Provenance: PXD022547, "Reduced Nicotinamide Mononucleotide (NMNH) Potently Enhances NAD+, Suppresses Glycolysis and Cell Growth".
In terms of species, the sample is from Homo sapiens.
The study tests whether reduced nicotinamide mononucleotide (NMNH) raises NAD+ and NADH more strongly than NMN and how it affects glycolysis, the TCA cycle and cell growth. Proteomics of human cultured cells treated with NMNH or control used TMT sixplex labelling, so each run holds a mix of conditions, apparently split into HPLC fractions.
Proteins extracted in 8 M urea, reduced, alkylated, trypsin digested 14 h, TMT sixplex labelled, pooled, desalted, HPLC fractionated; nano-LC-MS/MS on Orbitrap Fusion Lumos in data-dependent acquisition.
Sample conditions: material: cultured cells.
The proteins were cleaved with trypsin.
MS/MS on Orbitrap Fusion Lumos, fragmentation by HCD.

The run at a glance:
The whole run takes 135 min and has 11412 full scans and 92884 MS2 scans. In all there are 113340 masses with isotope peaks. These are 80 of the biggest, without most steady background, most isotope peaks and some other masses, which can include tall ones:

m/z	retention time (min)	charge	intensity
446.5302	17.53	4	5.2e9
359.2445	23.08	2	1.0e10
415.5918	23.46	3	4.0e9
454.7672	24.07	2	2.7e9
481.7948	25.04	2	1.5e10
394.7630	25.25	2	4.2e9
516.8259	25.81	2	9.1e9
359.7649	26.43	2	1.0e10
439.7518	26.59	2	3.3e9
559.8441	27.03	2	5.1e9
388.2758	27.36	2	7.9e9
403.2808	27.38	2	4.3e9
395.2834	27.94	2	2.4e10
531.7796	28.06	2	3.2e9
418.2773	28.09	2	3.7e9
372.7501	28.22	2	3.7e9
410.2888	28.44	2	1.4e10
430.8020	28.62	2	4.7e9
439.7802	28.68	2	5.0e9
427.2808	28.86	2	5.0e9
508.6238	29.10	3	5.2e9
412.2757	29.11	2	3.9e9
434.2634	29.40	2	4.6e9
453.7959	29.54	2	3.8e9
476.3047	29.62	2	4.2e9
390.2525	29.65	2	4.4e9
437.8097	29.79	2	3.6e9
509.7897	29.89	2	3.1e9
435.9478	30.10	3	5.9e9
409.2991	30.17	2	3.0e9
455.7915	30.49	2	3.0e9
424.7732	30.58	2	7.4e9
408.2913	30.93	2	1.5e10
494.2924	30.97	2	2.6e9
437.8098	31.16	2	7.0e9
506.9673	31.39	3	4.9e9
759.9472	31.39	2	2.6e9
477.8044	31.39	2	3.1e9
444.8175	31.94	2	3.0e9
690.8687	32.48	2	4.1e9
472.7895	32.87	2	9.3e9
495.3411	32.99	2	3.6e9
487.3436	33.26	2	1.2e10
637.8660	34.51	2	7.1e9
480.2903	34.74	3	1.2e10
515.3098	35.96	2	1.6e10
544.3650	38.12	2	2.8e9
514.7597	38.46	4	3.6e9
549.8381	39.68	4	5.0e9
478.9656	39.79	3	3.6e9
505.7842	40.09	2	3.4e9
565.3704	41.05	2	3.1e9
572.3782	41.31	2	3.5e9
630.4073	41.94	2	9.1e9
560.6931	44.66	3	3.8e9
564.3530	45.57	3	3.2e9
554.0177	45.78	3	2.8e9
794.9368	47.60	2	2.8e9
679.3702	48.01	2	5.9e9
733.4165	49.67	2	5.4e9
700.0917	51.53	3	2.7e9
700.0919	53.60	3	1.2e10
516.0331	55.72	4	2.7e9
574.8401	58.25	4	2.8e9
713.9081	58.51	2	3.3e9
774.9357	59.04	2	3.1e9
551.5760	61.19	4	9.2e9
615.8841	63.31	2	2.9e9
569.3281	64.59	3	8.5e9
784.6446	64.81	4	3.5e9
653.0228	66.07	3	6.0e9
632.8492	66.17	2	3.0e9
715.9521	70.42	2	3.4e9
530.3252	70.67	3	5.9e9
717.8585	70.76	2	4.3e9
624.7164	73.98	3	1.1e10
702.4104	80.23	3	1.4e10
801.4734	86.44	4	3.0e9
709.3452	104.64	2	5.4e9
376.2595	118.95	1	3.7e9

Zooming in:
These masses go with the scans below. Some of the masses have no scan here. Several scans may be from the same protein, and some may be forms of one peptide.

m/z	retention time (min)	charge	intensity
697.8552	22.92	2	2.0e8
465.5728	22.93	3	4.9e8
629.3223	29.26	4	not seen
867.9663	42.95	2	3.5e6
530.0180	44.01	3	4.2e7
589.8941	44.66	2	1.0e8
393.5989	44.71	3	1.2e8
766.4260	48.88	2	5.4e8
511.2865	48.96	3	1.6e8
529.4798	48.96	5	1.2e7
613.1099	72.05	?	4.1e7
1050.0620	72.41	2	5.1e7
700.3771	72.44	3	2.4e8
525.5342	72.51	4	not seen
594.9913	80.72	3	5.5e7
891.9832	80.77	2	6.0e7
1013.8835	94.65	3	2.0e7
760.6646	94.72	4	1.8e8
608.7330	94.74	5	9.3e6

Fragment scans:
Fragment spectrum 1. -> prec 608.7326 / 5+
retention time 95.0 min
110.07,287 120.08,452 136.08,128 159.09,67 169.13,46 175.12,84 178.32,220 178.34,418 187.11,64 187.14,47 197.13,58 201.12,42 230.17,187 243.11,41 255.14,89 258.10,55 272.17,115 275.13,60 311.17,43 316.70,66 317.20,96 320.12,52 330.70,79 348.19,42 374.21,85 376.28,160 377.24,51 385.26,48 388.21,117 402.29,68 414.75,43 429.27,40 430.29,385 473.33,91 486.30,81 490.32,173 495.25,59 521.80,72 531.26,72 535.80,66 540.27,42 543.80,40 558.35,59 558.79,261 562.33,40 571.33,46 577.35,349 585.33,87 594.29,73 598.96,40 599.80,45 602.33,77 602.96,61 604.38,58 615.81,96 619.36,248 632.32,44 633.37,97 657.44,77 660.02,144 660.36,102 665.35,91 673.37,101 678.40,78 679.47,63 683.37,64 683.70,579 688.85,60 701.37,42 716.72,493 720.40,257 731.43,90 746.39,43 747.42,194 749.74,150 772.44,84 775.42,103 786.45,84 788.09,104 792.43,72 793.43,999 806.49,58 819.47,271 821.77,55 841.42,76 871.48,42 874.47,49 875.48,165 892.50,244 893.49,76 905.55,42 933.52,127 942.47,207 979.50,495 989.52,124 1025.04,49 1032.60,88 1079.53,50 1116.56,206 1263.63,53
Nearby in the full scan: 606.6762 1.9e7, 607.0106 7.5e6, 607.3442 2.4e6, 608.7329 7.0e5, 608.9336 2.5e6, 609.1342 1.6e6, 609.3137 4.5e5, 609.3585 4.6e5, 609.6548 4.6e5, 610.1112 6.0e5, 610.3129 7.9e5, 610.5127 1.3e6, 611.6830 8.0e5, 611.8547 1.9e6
Assignments: 793.43: b5; 683.70: y15³⁺; 979.50: y8; 716.72: y16³⁺; 120.08: immonium F; 430.29: b2; 577.35: b3; 110.07: immonium H; 819.47: y7; 558.79: y9²⁺; 720.40: y6; 892.50: b6; 1116.56: y9; 230.17: whole tag; 749.74: y17³⁺; 660.02: y14³⁺; 989.52: y14²⁺; 272.17: y2; 788.09: y18³⁺; 775.42: b5-H2O; 673.37: int(AEK[TMT6plex]D); 633.37: y5; 317.20: b1; 255.14: y2-NH3; 175.12: y1; 486.30: y4; 678.40: b4; 602.33: int(EK[TMT6plex]D); 402.29: a2; 187.11: int(VS); 688.85: y11²⁺; 558.35: int(AEK[TMT6plex]); 821.77: y19³⁺; 1263.63: y10; 1025.04: y15²⁺; 385.26: y3; 632.32: y10²⁺
Ranking:
1. [TMT6plex]-SLFTDVVAEK[TMT6plex]DLFHC[Carbamidomethyl]VSFTLPR (99%)

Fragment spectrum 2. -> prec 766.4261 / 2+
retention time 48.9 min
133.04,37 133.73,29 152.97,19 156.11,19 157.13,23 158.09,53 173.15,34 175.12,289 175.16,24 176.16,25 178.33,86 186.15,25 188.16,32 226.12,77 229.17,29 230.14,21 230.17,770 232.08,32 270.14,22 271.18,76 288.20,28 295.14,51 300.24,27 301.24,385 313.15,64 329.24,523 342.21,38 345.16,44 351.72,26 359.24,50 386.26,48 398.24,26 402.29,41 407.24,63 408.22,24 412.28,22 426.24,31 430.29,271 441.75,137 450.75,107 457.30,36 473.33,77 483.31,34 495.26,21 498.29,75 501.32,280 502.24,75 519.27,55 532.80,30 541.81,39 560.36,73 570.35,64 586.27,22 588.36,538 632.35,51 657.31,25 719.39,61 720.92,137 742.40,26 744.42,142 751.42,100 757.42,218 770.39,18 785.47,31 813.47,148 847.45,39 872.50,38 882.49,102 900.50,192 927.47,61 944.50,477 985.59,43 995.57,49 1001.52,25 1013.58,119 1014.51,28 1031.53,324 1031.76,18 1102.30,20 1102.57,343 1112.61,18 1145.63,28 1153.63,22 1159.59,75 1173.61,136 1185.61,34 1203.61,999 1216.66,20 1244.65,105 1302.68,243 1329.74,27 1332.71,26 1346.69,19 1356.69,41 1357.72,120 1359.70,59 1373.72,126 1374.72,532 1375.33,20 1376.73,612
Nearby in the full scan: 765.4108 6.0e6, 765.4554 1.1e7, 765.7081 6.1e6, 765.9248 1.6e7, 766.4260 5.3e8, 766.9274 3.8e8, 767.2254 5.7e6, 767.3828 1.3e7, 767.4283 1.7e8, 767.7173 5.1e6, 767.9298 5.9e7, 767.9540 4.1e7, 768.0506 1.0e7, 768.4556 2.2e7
Assignments: 1203.61: y11; 230.17: whole tag; 588.36: b4; 329.24: b1; 944.50: y8; 301.24: a1; 1102.57: y10; 1031.53: y9; 175.12: y1; 501.32: b3; 430.29: b2; 757.42: p-H2O²⁺; 900.50: b7; 813.47: b6; 1173.61: b9; 1013.58: b8; 1244.65: b10; 882.49: b7-H2O; 473.33: a3; 226.12: int(PQ); 271.18: y2-NH3; 502.24: y4-NH3; 560.36: a4; 313.15: int(SPQ); 570.35: b4-H2O; 927.47: y8-NH3; 719.39: y6; 519.27: y4; 158.09: y1-NH3; 295.14: int(SPQ-H2O); 632.35: y5; 359.24: y3; 995.57: b8-H2O; 345.16: int(LC[Carbamidomethyl]A); 985.59: a8; 402.29: a2; 847.45: y7; 342.21: y3-NH3; 872.50: a7; 133.04: immonium C(cam); 1185.61: y11-H2O; 483.31: b3-H2O; 232.08: int(C[Carbamidomethyl]A); 426.24: int(PQSL); 785.47: a6; 288.20: y2; 1014.51: y9-NH3; 412.28: b2-H2O; 1216.66: a10
Ranking:
1. [TMT6plex]-VTASPQSLC[Carbamidomethyl]ALR (99%)

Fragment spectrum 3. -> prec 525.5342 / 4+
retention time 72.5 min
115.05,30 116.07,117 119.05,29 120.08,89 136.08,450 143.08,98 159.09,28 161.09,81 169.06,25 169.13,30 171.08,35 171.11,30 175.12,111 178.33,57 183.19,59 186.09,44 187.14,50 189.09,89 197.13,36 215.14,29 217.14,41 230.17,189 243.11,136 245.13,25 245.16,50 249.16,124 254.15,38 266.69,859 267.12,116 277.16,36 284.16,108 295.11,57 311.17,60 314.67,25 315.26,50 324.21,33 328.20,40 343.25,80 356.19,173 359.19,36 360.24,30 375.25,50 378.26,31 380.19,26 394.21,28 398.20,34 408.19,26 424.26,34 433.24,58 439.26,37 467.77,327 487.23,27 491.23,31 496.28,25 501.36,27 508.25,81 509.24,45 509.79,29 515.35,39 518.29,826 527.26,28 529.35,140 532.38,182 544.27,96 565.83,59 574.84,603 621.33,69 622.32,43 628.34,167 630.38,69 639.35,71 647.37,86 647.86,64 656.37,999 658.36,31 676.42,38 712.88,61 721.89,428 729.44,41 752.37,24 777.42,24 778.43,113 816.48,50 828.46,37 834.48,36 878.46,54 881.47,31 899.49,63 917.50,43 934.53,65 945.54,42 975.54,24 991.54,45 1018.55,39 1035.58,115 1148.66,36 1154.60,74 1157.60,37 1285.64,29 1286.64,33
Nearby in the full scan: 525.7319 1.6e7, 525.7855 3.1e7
Assignments: 656.37: y9²⁺; 266.69: y2²⁺; 518.29: y7²⁺; 574.84: y8²⁺; 136.08: immonium Y; 721.89: y10²⁺; 467.77: y6²⁺; 230.17: whole tag; 532.38: y2; 356.19: int(IGGQ); 243.11: int(GGQ); 249.16: int(YL-CO); 267.12: int(MY-CO); 1035.58: y7; 778.43: y11²⁺; 175.12: y1; 284.16: b3-H2O; 544.27: b6; 189.09: b2; 647.37: y9-H2O²⁺; 161.09: a2; 639.35: b7-H2O; 630.38: y3-NH3; 934.53: y6; 899.49: y14²⁺; 712.88: y10-H2O²⁺; 565.83: y8-H2O²⁺; 295.11: int(MY); 187.14: int(TI-CO); 509.24: int(MYLT); 186.09: int(GQ); 917.50: y6-NH3; 217.14: int(IM-CO); 729.44: y4-NH3; 515.35: y2-NH3; 1018.55: y7-NH3; 439.26: y5²⁺; 359.19: b4; 1148.66: y8; 277.16: int(YL); 197.13: int(TI-H2O); 171.08: b2-H2O; 398.20: b5-H2O; 324.21: y3²⁺; 171.11: int(IG); 115.05: int(GG); 215.14: int(TI); 509.79: y7-NH3²⁺; 408.19: int(IMY); 245.13: int(IM)
Ranking:
1. STIGGQIMYLTGMVDK[TMT6plex]R (99%)

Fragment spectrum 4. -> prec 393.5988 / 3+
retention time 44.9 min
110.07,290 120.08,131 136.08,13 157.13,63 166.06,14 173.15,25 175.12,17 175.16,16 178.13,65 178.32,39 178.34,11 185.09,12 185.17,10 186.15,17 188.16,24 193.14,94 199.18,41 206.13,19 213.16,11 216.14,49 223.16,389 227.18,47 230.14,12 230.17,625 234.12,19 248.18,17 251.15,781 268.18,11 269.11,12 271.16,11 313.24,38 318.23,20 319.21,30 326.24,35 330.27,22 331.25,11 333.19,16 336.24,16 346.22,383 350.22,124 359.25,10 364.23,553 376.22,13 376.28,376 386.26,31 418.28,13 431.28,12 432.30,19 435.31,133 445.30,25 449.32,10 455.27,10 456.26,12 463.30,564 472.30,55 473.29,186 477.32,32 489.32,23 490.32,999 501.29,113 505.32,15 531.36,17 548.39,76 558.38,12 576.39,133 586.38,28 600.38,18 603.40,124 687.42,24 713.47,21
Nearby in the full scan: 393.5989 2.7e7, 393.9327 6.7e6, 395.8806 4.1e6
Assignments: 490.32: y2; 251.15: b2; 230.17: whole tag; 463.30: b4; 364.23: b3; 223.16: a2; 346.22: b3-H2O; 376.28: y1; 110.07: immonium H; 473.29: y2-NH3; 435.31: a4; 576.39: b5; 603.40: y3; 548.39: a5; 227.18: int(LI); 199.18: int(LI-CO); 326.24: int(LIV); 586.38: y3-NH3; 445.30: b4-H2O; 336.24: a3; 558.38: b5-H2O; 213.16: int(IV); 185.17: int(IV-CO); 359.25: y1-NH3
Ranking:
1. HLIVLINK[TMT6plex] (99%)

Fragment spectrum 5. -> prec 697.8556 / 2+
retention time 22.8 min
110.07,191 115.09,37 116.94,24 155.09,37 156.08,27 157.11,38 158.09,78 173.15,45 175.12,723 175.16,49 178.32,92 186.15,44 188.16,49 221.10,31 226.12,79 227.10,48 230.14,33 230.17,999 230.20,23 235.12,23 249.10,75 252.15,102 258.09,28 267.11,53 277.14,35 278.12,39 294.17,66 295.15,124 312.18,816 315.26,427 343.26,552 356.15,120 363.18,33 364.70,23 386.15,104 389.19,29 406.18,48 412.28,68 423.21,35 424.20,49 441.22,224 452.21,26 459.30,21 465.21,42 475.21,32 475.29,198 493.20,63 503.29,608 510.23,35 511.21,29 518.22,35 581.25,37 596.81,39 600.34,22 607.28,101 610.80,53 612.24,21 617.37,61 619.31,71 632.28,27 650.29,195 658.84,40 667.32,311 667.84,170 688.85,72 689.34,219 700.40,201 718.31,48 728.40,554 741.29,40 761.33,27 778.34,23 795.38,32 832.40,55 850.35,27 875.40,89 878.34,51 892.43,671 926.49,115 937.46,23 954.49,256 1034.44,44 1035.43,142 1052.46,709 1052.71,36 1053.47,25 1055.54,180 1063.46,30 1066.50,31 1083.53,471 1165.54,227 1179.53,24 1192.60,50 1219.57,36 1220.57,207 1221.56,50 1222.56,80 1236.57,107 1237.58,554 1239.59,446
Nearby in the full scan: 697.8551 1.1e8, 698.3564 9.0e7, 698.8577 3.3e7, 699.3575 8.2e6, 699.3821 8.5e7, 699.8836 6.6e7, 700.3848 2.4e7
Assignments: 230.17: whole tag; 312.18: y2; 175.12: y1; 1052.46: y8; 892.43: y7; 503.29: b2; 728.40: b4; 343.26: b1; 1083.53: b7; 315.26: a1; 667.32: y5; 954.49: b6; 441.22: y3; 689.34: p-NH3²⁺; 700.40: a4; 475.29: a2; 650.29: y5-NH3; 110.07: immonium H; 1055.54: a7; 1035.43: y8-NH3; 295.15: y2-NH3; 356.15: int(PEE); 926.49: a6; 386.15: int(C[Carbamidomethyl]PQ); 875.40: y7-NH3; 226.12: int(PQ); 158.09: y1-NH3; 249.10: int(EH-H2O); 688.85: p-H2O²⁺; 294.17: y2-H2O; 493.20: int(PEEH); 610.80: b8²⁺; 267.11: int(EH); 424.20: y3-NH3; 227.10: int(PE); 718.31: int(PQPEEH); 1034.44: y8-H2O; 157.11: y1-H2O; 581.25: int(PQPEE); 423.21: y3-H2O; 518.22: y8-NH3²⁺; 795.38: y6; 1066.50: b7-NH3; 389.19: y6-H2O²⁺; 258.09: int(C[Carbamidomethyl]P); 452.21: int(PQPE); 937.46: b6-NH3; 600.34: b3
Ranking:
1. [TMT6plex]-IC[Carbamidomethyl]PQPEEHR (99%)

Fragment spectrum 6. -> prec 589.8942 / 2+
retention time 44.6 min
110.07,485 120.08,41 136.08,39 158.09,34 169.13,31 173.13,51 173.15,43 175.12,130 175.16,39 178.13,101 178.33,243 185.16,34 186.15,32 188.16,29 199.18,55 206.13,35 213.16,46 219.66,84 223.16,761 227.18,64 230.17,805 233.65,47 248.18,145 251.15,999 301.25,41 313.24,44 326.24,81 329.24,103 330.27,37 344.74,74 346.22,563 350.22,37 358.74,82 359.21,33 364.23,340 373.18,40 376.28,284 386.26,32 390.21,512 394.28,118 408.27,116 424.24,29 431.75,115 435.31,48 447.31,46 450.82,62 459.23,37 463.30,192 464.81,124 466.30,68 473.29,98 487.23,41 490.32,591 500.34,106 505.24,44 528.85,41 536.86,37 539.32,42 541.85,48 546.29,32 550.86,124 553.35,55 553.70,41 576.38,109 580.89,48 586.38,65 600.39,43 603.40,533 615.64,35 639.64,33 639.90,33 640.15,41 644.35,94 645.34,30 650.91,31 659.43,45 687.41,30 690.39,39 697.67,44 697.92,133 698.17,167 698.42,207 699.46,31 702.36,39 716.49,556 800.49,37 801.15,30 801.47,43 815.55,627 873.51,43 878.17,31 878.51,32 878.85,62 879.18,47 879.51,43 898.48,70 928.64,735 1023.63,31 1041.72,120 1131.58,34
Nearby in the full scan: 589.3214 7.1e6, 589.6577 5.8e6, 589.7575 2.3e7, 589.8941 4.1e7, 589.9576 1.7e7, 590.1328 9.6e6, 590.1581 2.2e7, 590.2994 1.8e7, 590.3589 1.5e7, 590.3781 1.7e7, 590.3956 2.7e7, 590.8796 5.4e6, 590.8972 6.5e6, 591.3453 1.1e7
The same neutral mass as scan 4, at another charge and at about the same time. Recurring here: that scan's b2, b3, b4, b5, y1, y2 and y3.
Assignments: 251.15: b2; 230.17: whole tag; 223.16: a2; 928.64: y6; 815.55: y5; 490.32: y2; 346.22: b3-H2O; 716.49: y4; 603.40: y3; 110.07: immonium H; 364.23: b3; 376.28: y1; 463.30: b4; 1041.72: y7; 576.38: b5; 473.29: y2-NH3; 326.24: int(LIV); 227.18: int(LI); 199.18: int(LI-CO); 580.89: p-H2O²⁺; 435.31: a4; 213.16: int(IV); 185.16: int(IV-CO); 699.46: y4-NH3
Ranking:
1. HLIVLINK[TMT6plex] (99%)

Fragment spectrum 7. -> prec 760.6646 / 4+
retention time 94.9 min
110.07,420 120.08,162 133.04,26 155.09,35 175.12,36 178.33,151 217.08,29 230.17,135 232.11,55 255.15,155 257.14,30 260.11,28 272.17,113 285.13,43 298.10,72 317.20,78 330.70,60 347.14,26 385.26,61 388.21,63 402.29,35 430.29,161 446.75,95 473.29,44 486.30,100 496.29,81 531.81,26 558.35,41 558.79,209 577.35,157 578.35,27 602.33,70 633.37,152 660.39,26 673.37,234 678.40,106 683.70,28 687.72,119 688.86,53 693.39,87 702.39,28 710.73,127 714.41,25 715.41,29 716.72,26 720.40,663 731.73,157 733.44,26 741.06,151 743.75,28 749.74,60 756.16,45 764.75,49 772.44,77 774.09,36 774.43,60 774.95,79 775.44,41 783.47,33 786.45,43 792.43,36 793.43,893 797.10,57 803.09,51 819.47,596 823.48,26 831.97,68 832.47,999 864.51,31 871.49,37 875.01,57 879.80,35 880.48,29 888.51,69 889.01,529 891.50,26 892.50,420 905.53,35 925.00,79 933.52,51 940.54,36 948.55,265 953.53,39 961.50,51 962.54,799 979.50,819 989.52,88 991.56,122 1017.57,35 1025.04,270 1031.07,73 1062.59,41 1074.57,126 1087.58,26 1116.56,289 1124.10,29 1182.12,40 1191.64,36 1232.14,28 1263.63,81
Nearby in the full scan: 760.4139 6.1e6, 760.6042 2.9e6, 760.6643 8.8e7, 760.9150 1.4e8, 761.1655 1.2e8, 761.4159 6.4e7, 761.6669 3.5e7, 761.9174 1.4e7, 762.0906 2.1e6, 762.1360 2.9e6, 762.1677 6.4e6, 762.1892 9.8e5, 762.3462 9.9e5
The same neutral mass as scan 1, in a different charge state and at about the same time. Shared peaks include that scan's y9²⁺, y10, y11²⁺, y14²⁺, y15²⁺, y15³⁺, y16³⁺ and y17³⁺.
Assignments: 832.47: b11²⁺; 793.43: b5; 979.50: y8; 962.54: b13²⁺; 720.40: y6; 819.47: y7; 889.01: b12²⁺; 892.50: b6; 110.07: immonium H; 1116.56: y9; 1025.04: y15²⁺; 673.37: int(AEK[TMT6plex]D); 558.79: y9²⁺; 120.08: immonium F; 430.29: b2; 577.35: b3; 255.15: y2-NH3; 633.37: y5; 741.06: b15³⁺; 230.17: whole tag; 1074.57: y16²⁺; 991.56: b7; 687.72: b14³⁺; 272.17: y2; 678.40: b4; 486.30: y4; 989.52: y14²⁺; 1263.63: y10; 925.00: y13²⁺; 774.95: b10²⁺; 317.20: b1; 1031.07: b14²⁺; 298.10: int(HC[Carbamidomethyl]); 602.33: int(EK[TMT6plex]D); 385.26: y3; 749.74: y17³⁺; 774.43: b16³⁺+i; 232.11: int(C[Carbamidomethyl]V-CO); 688.86: y11²⁺; 803.09: b17³⁺; 961.50: y8-H2O; 756.16: p-H2O⁴⁺; 473.29: int(K[TMT6plex]D); 285.13: int(FH); 1062.59: b8; 558.35: int(AEK[TMT6plex]); 953.53: b13-H2O²⁺; 175.12: y1; 1191.64: b9; 774.09: b16³⁺; 402.29: a2; 864.51: a6; 257.14: int(FH-CO); 217.08: int(TD); 1124.10: y17²⁺; 260.11: int(C[Carbamidomethyl]V); 683.70: y15³⁺; 702.39: y6-H2O; 1232.14: y19²⁺; 716.72: y16³⁺; 347.14: int(C[Carbamidomethyl]VS); 133.04: immonium C(cam); 733.44: int(K[TMT6plex]DLF); 660.39: b4-H2O
Ranking:
1. [TMT6plex]-SLFTDVVAEK[TMT6plex]DLFHC[Carbamidomethyl]VSFTLPR (99%)

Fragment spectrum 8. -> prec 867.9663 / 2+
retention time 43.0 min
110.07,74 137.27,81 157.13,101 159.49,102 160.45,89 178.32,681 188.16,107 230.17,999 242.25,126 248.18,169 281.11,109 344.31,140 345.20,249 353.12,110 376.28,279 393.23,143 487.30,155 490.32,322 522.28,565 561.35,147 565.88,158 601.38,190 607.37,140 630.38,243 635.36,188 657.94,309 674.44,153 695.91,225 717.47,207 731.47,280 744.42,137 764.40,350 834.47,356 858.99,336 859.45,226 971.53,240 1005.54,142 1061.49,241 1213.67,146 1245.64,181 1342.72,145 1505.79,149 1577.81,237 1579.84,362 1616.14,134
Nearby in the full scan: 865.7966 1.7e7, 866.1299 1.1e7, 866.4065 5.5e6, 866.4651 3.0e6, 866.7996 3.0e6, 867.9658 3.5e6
Assignments: 230.17: whole tag; 522.28: b2; 834.47: y5; 764.40: b4; 490.32: y2; 376.28: y1; 1061.49: b6; 971.53: y6; 859.45: p-NH3²⁺; 635.36: b3; 674.44: y4; 561.35: y3; 1213.67: y8; 1342.72: y9; 393.23: b1; 607.37: a3; 110.07: immonium H
Ranking:
1. [TMT6plex]-YEIEHC[Carbamidomethyl]LANK[TMT6plex] (99%)

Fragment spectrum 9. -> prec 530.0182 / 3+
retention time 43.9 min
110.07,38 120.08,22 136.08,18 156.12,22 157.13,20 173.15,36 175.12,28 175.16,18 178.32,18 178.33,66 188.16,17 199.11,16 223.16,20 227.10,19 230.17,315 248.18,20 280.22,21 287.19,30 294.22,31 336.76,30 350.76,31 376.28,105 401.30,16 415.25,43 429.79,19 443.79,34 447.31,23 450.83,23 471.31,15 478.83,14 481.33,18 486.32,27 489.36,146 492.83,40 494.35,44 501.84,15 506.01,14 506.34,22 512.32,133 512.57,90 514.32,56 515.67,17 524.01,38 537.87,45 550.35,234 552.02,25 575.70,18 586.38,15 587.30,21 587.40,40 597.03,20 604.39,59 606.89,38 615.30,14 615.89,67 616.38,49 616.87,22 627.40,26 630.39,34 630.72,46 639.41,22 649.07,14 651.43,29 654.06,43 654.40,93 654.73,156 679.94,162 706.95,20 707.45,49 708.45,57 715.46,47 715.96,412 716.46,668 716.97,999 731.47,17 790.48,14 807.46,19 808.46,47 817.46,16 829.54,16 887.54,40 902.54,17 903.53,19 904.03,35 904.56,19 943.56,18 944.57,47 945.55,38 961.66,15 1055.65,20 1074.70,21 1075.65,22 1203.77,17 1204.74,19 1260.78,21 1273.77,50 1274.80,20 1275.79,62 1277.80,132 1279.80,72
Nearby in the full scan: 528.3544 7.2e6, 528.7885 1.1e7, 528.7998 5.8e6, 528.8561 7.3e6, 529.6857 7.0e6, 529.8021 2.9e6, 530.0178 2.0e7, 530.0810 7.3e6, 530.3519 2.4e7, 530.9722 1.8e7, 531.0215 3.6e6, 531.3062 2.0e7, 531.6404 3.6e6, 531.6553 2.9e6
Assignments: 230.17: whole tag; 550.35: b6²⁺; 489.36: y2; 376.28: y1; 604.39: y3; 537.87: y5²⁺; 415.25: b2; 492.83: b5²⁺; 587.40: y6²⁺; 524.01: p-H2O³⁺; 606.89: b7²⁺; 287.19: b1; 651.43: y7²⁺; 486.32: a3; 627.40: b4; 481.33: y4²⁺; 586.38: y3-H2O
Ranking:
1. [TMT6plex]-GQVLK[TMT6plex]DLK[TMT6plex] (99%)

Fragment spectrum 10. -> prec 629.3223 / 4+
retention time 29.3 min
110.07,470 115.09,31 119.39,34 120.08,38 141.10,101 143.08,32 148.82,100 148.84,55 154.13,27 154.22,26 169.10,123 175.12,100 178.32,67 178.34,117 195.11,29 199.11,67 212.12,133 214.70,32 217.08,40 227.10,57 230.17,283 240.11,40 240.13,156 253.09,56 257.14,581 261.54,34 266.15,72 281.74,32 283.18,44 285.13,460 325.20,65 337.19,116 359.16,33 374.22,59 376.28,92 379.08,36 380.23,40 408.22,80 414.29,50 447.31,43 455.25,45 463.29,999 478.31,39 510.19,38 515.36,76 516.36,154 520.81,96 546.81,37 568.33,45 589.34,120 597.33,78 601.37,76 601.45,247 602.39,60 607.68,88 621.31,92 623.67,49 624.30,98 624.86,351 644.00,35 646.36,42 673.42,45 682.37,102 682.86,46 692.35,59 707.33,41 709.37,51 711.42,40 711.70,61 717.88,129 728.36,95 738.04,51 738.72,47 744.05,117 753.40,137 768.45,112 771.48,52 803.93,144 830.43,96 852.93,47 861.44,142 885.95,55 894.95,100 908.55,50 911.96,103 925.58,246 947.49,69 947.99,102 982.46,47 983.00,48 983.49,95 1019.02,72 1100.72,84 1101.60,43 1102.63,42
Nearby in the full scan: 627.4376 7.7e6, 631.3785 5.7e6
Assignments: 463.29: y7²⁺; 257.14: a2; 110.07: immonium H; 285.13: b2; 624.86: y10²⁺; 230.17: whole tag; 925.58: y7; 240.13: int(PAA); 803.93: y14²⁺; 861.44: y15²⁺; 753.40: y13²⁺; 717.88: y12²⁺; 169.10: int(PA); 589.34: y9²⁺; 744.05: y21³⁺; 337.19: int(PPAA); 911.96: y16²⁺; 682.37: y11²⁺; 947.99: y17²⁺+i; 141.10: int(PA-CO); 520.81: y8²⁺; 621.31: b6; 376.28: y1; 408.22: int(PPAAA); 266.15: int(PPA); 947.49: y17²⁺; 325.20: int(PAR); 711.70: y20³⁺; 692.35: b7; 253.09: int(HD); 709.37: y12-NH3²⁺; 908.55: y7-NH3; 983.00: y18²⁺; 852.93: y15-NH3²⁺; 455.25: y11³⁺; 447.31: y2; 217.08: int(TD); 120.08: immonium F; 359.16: int(AATD); 143.08: int(AA); 115.09: int(AA-CO); 195.11: int(PP)
Ranking:
1. HFPPAAATDTAADAHDPARPGAK[TMT6plex] (99%)

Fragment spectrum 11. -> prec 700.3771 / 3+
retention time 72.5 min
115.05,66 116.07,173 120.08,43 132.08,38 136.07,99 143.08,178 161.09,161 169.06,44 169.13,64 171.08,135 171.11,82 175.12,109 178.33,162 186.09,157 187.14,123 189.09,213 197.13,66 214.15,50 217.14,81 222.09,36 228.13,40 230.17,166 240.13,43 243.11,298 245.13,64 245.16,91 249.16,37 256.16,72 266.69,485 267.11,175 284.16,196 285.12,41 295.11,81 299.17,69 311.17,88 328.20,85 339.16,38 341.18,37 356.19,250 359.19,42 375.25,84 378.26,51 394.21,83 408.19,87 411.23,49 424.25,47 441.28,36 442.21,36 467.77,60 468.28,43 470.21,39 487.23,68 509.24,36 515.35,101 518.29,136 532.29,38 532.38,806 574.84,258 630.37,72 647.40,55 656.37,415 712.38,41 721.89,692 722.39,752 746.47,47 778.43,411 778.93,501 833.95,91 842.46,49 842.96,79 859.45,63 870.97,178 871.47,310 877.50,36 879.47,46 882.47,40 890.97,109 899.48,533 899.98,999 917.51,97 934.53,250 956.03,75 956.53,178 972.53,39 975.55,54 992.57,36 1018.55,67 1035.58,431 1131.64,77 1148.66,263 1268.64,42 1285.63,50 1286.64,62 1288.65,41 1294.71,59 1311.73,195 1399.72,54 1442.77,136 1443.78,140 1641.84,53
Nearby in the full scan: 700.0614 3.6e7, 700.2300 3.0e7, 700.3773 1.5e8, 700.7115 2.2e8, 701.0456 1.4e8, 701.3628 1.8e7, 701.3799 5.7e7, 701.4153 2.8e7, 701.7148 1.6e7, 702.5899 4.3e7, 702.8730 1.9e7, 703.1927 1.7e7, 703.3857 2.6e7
The same neutral mass as scan 3, in a different charge state and at about the same time. The peaks in common include scan 3's y7, y7²⁺, y8, y8²⁺, y9²⁺, y10²⁺, y11²⁺ and y14²⁺.
Assignments: 899.98: y14²⁺+i; 532.38: y2; 722.39: y10²⁺+i; 721.89: y10²⁺; 899.48: y14²⁺; 778.93: y11²⁺+i; 266.69: y2²⁺; 1035.58: y7; 656.37: y9²⁺; 778.43: y11²⁺; 871.47: y13²⁺+i; 243.11: int(GGQ); 1148.66: y8; 574.84: y8²⁺; 934.53: y6; 356.19: int(IGGQ); 189.09: b2; 284.16: b3-H2O; 1311.73: y9; 870.97: y13²⁺; 267.11: int(MY-CO); 230.17: whole tag; 161.09: a2; 186.09: int(GQ); 1443.78: y10+i; 518.29: y7²⁺; 1442.77: y10; 171.08: b2-H2O; 175.12: y1; 890.97: y14-NH3²⁺; 515.35: y2-NH3; 136.07: immonium Y; 917.51: y6-NH3; 833.95: y12-NH3²⁺; 408.19: int(IMY); 171.11: int(IG); 295.11: int(MY); 217.14: int(IM-CO); 842.96: y12²⁺+i; 1131.64: y8-NH3; 956.03: y15²⁺; 630.37: y3-NH3; 299.17: int(GQI); 1018.55: y7-NH3; 115.05: int(GG); 245.13: int(IM); 467.77: y6²⁺; 1294.71: y9-NH3; 647.40: y3; 842.46: y12²⁺; 746.47: y4; 359.19: b4; 228.13: int(IGG); 341.18: b4-H2O; 509.24: int(MYLT)
Ranking:
1. STIGGQIMYLTGMVDK[TMT6plex]R (99%)

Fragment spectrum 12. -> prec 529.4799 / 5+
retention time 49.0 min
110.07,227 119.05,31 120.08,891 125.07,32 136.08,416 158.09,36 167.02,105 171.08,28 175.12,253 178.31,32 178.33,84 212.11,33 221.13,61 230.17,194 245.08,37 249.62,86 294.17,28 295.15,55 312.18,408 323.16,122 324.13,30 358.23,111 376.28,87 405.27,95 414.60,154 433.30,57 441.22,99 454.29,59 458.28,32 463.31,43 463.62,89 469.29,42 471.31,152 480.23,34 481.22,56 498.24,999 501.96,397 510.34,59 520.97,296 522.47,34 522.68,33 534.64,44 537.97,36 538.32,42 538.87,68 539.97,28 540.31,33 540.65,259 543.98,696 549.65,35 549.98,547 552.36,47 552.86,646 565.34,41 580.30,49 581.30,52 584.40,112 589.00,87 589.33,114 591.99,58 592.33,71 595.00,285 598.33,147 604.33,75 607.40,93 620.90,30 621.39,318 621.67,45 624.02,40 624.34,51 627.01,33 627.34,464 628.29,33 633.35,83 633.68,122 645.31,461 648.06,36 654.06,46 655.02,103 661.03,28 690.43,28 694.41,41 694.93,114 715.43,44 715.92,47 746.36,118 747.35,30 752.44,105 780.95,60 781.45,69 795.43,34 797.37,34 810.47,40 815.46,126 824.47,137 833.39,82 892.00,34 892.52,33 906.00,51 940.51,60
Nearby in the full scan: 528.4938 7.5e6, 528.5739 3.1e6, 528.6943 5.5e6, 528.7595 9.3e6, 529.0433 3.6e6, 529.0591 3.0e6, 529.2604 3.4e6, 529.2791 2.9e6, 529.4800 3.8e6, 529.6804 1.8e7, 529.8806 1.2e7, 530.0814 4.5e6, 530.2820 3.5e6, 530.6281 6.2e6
Assignments: 498.24: y4; 120.08: immonium F; 552.86: b5²⁺; 549.98: b10³⁺; 645.31: y5; 136.08: immonium Y; 312.18: y2; 501.96: b8³⁺; 621.39: b6²⁺; 520.97: b9³⁺; 175.12: y1; 110.07: immonium H; 230.17: whole tag; 414.60: b6³⁺; 471.31: b2; 824.47: b10²⁺; 815.46: b10-H2O²⁺; 323.16: y5²⁺; 633.68: b12³⁺+i; 746.36: y6; 694.93: b7²⁺; 584.40: b3; 358.23: b1; 752.44: b8²⁺; 441.22: y3; 463.62: b7³⁺; 249.62: y4²⁺; 633.35: b12³⁺; 833.39: y7; 604.33: b11³⁺; 781.45: b9²⁺+i; 780.95: b9²⁺; 940.51: b12-H2O²⁺; 454.29: b2-NH3; 481.22: y4-NH3; 295.15: y2-NH3; 906.00: b11²⁺; 158.09: y1-NH3; 480.23: y4-H2O; 628.29: y5-NH3; 212.11: y3-H2O²⁺; 324.13: int(GEH); 294.17: y2-H2O
Ranking:
1. [TMT6plex]-QLLYK[TMT6plex]HFDGSYSTFGEHR (99%)

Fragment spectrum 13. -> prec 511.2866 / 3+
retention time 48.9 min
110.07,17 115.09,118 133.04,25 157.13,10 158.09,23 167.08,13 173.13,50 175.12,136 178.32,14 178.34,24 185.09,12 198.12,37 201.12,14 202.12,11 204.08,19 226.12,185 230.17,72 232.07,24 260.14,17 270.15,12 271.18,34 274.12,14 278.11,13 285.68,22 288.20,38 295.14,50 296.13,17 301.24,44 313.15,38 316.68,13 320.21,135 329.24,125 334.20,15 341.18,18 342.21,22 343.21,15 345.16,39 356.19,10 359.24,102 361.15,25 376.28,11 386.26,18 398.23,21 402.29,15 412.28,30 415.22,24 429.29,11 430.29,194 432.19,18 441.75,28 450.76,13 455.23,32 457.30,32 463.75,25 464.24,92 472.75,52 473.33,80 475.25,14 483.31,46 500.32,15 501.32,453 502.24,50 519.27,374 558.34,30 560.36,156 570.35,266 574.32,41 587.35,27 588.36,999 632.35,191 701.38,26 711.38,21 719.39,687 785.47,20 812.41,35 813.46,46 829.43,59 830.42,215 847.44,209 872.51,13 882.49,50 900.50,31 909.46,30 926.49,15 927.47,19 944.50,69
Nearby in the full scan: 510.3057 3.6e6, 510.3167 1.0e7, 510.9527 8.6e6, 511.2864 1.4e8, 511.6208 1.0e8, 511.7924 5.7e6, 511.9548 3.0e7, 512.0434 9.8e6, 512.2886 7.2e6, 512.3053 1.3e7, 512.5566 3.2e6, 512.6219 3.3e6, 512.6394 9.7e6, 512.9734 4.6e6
Same neutral mass as scan 2, at another charge and at about the same time. Shared peaks include scan 2's y1, y2, y3, y4, y5, y6, y7 and y8.
Assignments: 588.36: b4; 719.39: y6; 501.32: b3; 519.27: y4; 570.35: b4-H2O; 830.42: y7-NH3; 847.44: y7; 430.29: b2; 632.35: y5; 226.12: int(PQ); 560.36: a4; 175.12: y1; 329.24: b1; 359.24: y3; 464.24: y8-NH3²⁺; 473.33: a3; 230.17: whole tag; 944.50: y8; 829.43: y7-H2O; 472.75: y8²⁺; 882.49: b7-H2O; 295.14: int(SPQ-H2O); 173.13: int(SL-CO); 502.24: y4-NH3; 813.46: b6; 483.31: b3-H2O; 301.24: a1; 345.16: int(LC[Carbamidomethyl]A); 288.20: y2; 313.15: int(SPQ); 198.12: int(PQ-CO); 271.18: y2-NH3; 900.50: b7; 412.28: b2-H2O; 701.38: y6-H2O; 133.04: immonium C(cam); 361.15: int(SLC[Carbamidomethyl]); 463.75: y8-H2O²⁺; 415.22: y7-H2O²⁺; 232.07: int(C[Carbamidomethyl]A); 158.09: y1-NH3; 342.21: y3-NH3; 785.47: a6; 927.47: y8-NH3; 204.08: int(C[Carbamidomethyl]A-CO); 432.19: int(SLC[Carbamidomethyl]A); 260.14: y4²⁺; 926.49: y8-H2O; 402.29: a2; 201.12: int(SL); 274.12: int(LC[Carbamidomethyl]); 316.68: y5²⁺; 167.08: int(SP-H2O); 185.09: int(SP)
Ranking:
1. [TMT6plex]-VTASPQSLC[Carbamidomethyl]ALR (99%)

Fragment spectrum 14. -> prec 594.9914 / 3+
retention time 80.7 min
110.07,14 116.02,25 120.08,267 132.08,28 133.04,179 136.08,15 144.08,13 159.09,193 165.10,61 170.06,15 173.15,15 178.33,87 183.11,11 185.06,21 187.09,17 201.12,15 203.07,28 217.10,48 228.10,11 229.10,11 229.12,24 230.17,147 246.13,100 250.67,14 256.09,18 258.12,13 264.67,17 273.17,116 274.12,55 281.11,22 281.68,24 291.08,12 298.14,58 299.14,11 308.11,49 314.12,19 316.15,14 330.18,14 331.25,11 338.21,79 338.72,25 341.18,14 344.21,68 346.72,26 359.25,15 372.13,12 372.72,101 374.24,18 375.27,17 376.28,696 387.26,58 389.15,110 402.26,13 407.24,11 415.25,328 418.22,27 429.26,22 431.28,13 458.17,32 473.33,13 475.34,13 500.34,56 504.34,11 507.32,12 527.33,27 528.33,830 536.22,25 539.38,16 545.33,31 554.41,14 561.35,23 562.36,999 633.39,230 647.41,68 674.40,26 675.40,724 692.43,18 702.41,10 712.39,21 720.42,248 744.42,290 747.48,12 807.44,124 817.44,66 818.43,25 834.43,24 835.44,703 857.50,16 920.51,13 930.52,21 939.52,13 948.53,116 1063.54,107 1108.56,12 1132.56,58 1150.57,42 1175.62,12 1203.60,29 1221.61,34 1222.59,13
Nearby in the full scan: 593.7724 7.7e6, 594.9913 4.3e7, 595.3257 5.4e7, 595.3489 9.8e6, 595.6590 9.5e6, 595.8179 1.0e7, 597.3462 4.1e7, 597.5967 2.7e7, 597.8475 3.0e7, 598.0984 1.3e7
Assignments: 562.36: y2; 528.33: b3; 675.40: b4; 835.44: b5; 376.28: y1; 415.25: b2; 120.08: immonium F; 720.42: y4; 633.39: y3; 159.09: immonium W; 133.04: immonium C(cam); 230.17: whole tag; 807.44: a5; 948.53: b6; 273.17: y2-NH3²⁺; 389.15: int(C[Carbamidomethyl]LD); 1063.54: b7; 246.13: int(C[Carbamidomethyl]L-CO); 344.21: b1; 647.41: a4; 817.44: y5-H2O; 298.14: int(LDS-H2O); 387.26: a2; 1132.56: b8-H2O; 500.34: a3; 274.12: int(C[Carbamidomethyl]L); 308.11: int(FC[Carbamidomethyl]); 1150.57: b8; 1221.61: b9; 545.33: y2-NH3; 1203.60: b9-H2O; 203.07: int(DS); 818.43: y5-NH3; 536.22: int(FC[Carbamidomethyl]LD); 229.12: int(LD); 281.68: y2²⁺; 185.06: int(DS-H2O); 359.25: y1-NH3; 201.12: int(LD-CO); 316.15: int(LDS); 258.12: int(AW); 1108.56: y7; 702.41: y4-H2O
Ranking:
1. [TMT6plex]-NALFC[Carbamidomethyl]LDSAWK[TMT6plex] (99%)

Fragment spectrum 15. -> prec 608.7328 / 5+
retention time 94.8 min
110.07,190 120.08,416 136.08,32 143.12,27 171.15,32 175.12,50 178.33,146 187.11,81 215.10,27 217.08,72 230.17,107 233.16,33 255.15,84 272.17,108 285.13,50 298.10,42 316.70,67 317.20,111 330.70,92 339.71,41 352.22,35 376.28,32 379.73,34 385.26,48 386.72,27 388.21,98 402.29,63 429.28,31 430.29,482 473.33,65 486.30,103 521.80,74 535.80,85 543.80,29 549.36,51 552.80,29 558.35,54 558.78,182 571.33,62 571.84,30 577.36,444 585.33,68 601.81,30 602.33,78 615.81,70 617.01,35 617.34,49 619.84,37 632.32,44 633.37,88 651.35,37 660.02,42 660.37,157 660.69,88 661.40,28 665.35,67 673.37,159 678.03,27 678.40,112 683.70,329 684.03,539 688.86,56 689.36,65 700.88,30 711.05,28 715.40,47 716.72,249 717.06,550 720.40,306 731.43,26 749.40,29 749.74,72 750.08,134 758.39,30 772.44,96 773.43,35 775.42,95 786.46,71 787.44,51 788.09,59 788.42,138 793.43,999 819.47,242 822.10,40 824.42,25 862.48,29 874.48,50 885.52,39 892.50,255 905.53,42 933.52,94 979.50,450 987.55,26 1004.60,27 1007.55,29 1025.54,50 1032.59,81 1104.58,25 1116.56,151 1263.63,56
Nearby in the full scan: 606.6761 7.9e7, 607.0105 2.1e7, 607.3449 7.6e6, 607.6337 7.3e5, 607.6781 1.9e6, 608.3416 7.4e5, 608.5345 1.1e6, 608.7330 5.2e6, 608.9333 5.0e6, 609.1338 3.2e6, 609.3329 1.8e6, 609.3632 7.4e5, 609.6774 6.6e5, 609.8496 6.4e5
Same precursor as scan 1 and at about the same time. The peaks in common include that scan's y10, y10²⁺, y11²⁺, y14³⁺, y15³⁺, y16³⁺, y17³⁺ and y18³⁺.
Assignments: 793.43: b5; 717.06: y16³⁺+i; 684.03: y15³⁺+i; 430.29: b2; 979.50: y8; 577.36: b3; 120.08: immonium F; 683.70: y15³⁺; 720.40: y6; 892.50: b6; 716.72: y16³⁺; 819.47: y7; 110.07: immonium H; 558.78: y9²⁺; 673.37: int(AEK[TMT6plex]D); 1116.56: y9; 788.42: y18³⁺+i; 750.08: y17³⁺+i; 678.40: b4; 317.20: b1; 272.17: y2; 230.17: whole tag; 486.30: y4; 775.42: b5-H2O; 633.37: y5; 255.15: y2-NH3; 187.11: int(VS); 749.74: y17³⁺; 217.08: int(TD); 689.36: y11²⁺+i; 402.29: a2; 788.09: y18³⁺; 1263.63: y10; 688.86: y11²⁺; 558.35: int(AEK[TMT6plex]); 549.36: a3; 175.12: y1; 285.13: int(FH); 874.48: b6-H2O; 617.34: y13³⁺+i; 385.26: y3; 632.32: y10²⁺; 298.10: int(HC[Carbamidomethyl]); 660.02: y14³⁺; 617.01: y13³⁺; 215.10: int(DV)
Ranking:
1. [TMT6plex]-SLFTDVVAEK[TMT6plex]DLFHC[Carbamidomethyl]VSFTLPR (99%)

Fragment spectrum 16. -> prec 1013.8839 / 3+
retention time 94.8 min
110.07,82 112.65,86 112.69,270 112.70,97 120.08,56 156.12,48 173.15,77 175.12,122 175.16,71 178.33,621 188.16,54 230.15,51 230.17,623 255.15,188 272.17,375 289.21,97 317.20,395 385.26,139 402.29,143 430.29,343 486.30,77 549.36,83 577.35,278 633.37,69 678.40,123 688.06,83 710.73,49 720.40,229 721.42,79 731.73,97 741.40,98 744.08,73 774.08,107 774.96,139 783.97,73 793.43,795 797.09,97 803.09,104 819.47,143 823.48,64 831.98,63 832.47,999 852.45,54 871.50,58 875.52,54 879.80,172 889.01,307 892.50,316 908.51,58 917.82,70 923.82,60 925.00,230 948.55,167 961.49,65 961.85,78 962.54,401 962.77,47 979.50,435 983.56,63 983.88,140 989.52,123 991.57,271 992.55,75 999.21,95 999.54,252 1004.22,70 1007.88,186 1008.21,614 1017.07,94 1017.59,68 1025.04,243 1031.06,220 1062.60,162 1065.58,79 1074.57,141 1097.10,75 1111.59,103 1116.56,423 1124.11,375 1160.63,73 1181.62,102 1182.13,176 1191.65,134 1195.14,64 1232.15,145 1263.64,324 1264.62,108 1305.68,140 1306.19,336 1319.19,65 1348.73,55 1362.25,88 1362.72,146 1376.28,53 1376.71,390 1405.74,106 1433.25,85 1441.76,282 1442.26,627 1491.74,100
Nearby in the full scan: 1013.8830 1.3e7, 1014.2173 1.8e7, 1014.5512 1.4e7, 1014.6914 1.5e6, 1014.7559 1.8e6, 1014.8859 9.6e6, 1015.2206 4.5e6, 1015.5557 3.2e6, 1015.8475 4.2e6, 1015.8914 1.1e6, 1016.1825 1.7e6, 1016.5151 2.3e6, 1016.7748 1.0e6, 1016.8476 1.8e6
Same neutral mass as scan 7, in a different charge state and at about the same time. Recurring here: scan 7's y9, y10, y13²⁺, y14²⁺, y15²⁺, y16²⁺, y17²⁺ and y19²⁺.
Assignments: 832.47: b11²⁺; 793.43: b5; 230.17: whole tag; 1008.21: p-NH3³⁺; 979.50: y8; 1116.56: y9; 962.54: b13²⁺; 317.20: b1; 1376.71: y11; 272.17: y2; 1124.11: y17²⁺; 430.29: b2; 1306.19: y20²⁺+i; 1263.64: y10; 892.50: b6; 889.01: b12²⁺; 577.35: b3; 991.57: b7; 1025.04: y15²⁺; 925.00: y13²⁺; 720.40: y6; 1031.06: b14²⁺; 255.15: y2-NH3; 1007.88: p-H2O³⁺; 1182.13: y18²⁺+i; 1062.60: b8; 1232.15: y19²⁺; 819.47: y7; 402.29: a2; 1074.57: y16²⁺; 1305.68: y20²⁺; 385.26: y3; 774.96: b10²⁺; 1191.65: b9; 678.40: b4; 989.52: y14²⁺; 175.12: y1; 1181.62: y18²⁺; 1491.74: y12; 289.21: a1; 1433.25: b21²⁺; 549.36: a3; 110.07: immonium H; 486.30: y4; 1160.63: b16²⁺; 633.37: y5; 1319.19: b19-H2O²⁺; 961.49: y8-H2O; 1195.14: b17-H2O²⁺; 120.08: immonium F
Ranking:
1. [TMT6plex]-SLFTDVVAEK[TMT6plex]DLFHC[Carbamidomethyl]VSFTLPR (99%)

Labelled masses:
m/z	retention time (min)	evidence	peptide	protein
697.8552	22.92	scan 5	[TMT6plex]-IC[Carbamidomethyl]PQPEEHR	A2M of Bos taurus, a contaminant
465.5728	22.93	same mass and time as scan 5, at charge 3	[TMT6plex]-IC[Carbamidomethyl]PQPEEHR	A2M of Bos taurus, a contaminant
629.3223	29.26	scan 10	HFPPAAATDTAADAHDPARPGAK[TMT6plex]	A2M of Bos taurus, a contaminant
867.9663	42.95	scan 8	[TMT6plex]-YEIEHC[Carbamidomethyl]LANK[TMT6plex]	A2M of Bos taurus, a contaminant
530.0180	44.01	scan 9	[TMT6plex]-GQVLK[TMT6plex]DLK[TMT6plex]	A2M of Bos taurus, a contaminant
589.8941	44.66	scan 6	HLIVLINK[TMT6plex]	GSPT1 (or a close relative)
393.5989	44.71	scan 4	HLIVLINK[TMT6plex]	GSPT1 (or a close relative)
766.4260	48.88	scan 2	[TMT6plex]-VTASPQSLC[Carbamidomethyl]ALR	A2M of Bos taurus, a contaminant
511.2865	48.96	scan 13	[TMT6plex]-VTASPQSLC[Carbamidomethyl]ALR	A2M of Bos taurus, a contaminant
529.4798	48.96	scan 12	[TMT6plex]-QLLYK[TMT6plex]HFDGSYSTFGEHR	A2M of Bos taurus, a contaminant
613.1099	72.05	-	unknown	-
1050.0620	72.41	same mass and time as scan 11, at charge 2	STIGGQIMYLTGMVDK[TMT6plex]R	GSPT1
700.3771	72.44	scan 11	STIGGQIMYLTGMVDK[TMT6plex]R	GSPT1
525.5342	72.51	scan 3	STIGGQIMYLTGMVDK[TMT6plex]R	GSPT1
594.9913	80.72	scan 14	[TMT6plex]-NALFC[Carbamidomethyl]LDSAWK[TMT6plex]	A2M of Bos taurus, a contaminant
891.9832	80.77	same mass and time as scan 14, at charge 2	[TMT6plex]-NALFC[Carbamidomethyl]LDSAWK[TMT6plex]	A2M of Bos taurus, a contaminant
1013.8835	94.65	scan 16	[TMT6plex]-SLFTDVVAEK[TMT6plex]DLFHC[Carbamidomethyl]VSFTLPR	A2M of Bos taurus, a contaminant
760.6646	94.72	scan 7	[TMT6plex]-SLFTDVVAEK[TMT6plex]DLFHC[Carbamidomethyl]VSFTLPR	A2M of Bos taurus, a contaminant
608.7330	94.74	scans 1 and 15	[TMT6plex]-SLFTDVVAEK[TMT6plex]DLFHC[Carbamidomethyl]VSFTLPR	A2M of Bos taurus, a contaminant

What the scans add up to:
- Scans 1, 2, 5, 7, 8, 9, 10, 12, 13, 14, 15 and 16: 8 peptides of Alpha-2-macroglobulin (A2M, Q7SIH1, Bos taurus), a common contaminant. These scans cover residues 72-93, 484-491, 558-567, 587-598, 690-698, 941-963, 1052-1069 and 1160-1170 of its 1510 residues.
- Scans 3, 4, 6 and 11: 2 peptides of Eukaryotic peptide chain release factor GTP-binding subunit ERF3A (GSPT1, P15170). These scans cover residues 88-104 and 214-221 of its 499 residues. 1 of the peptides could also come from a close relative.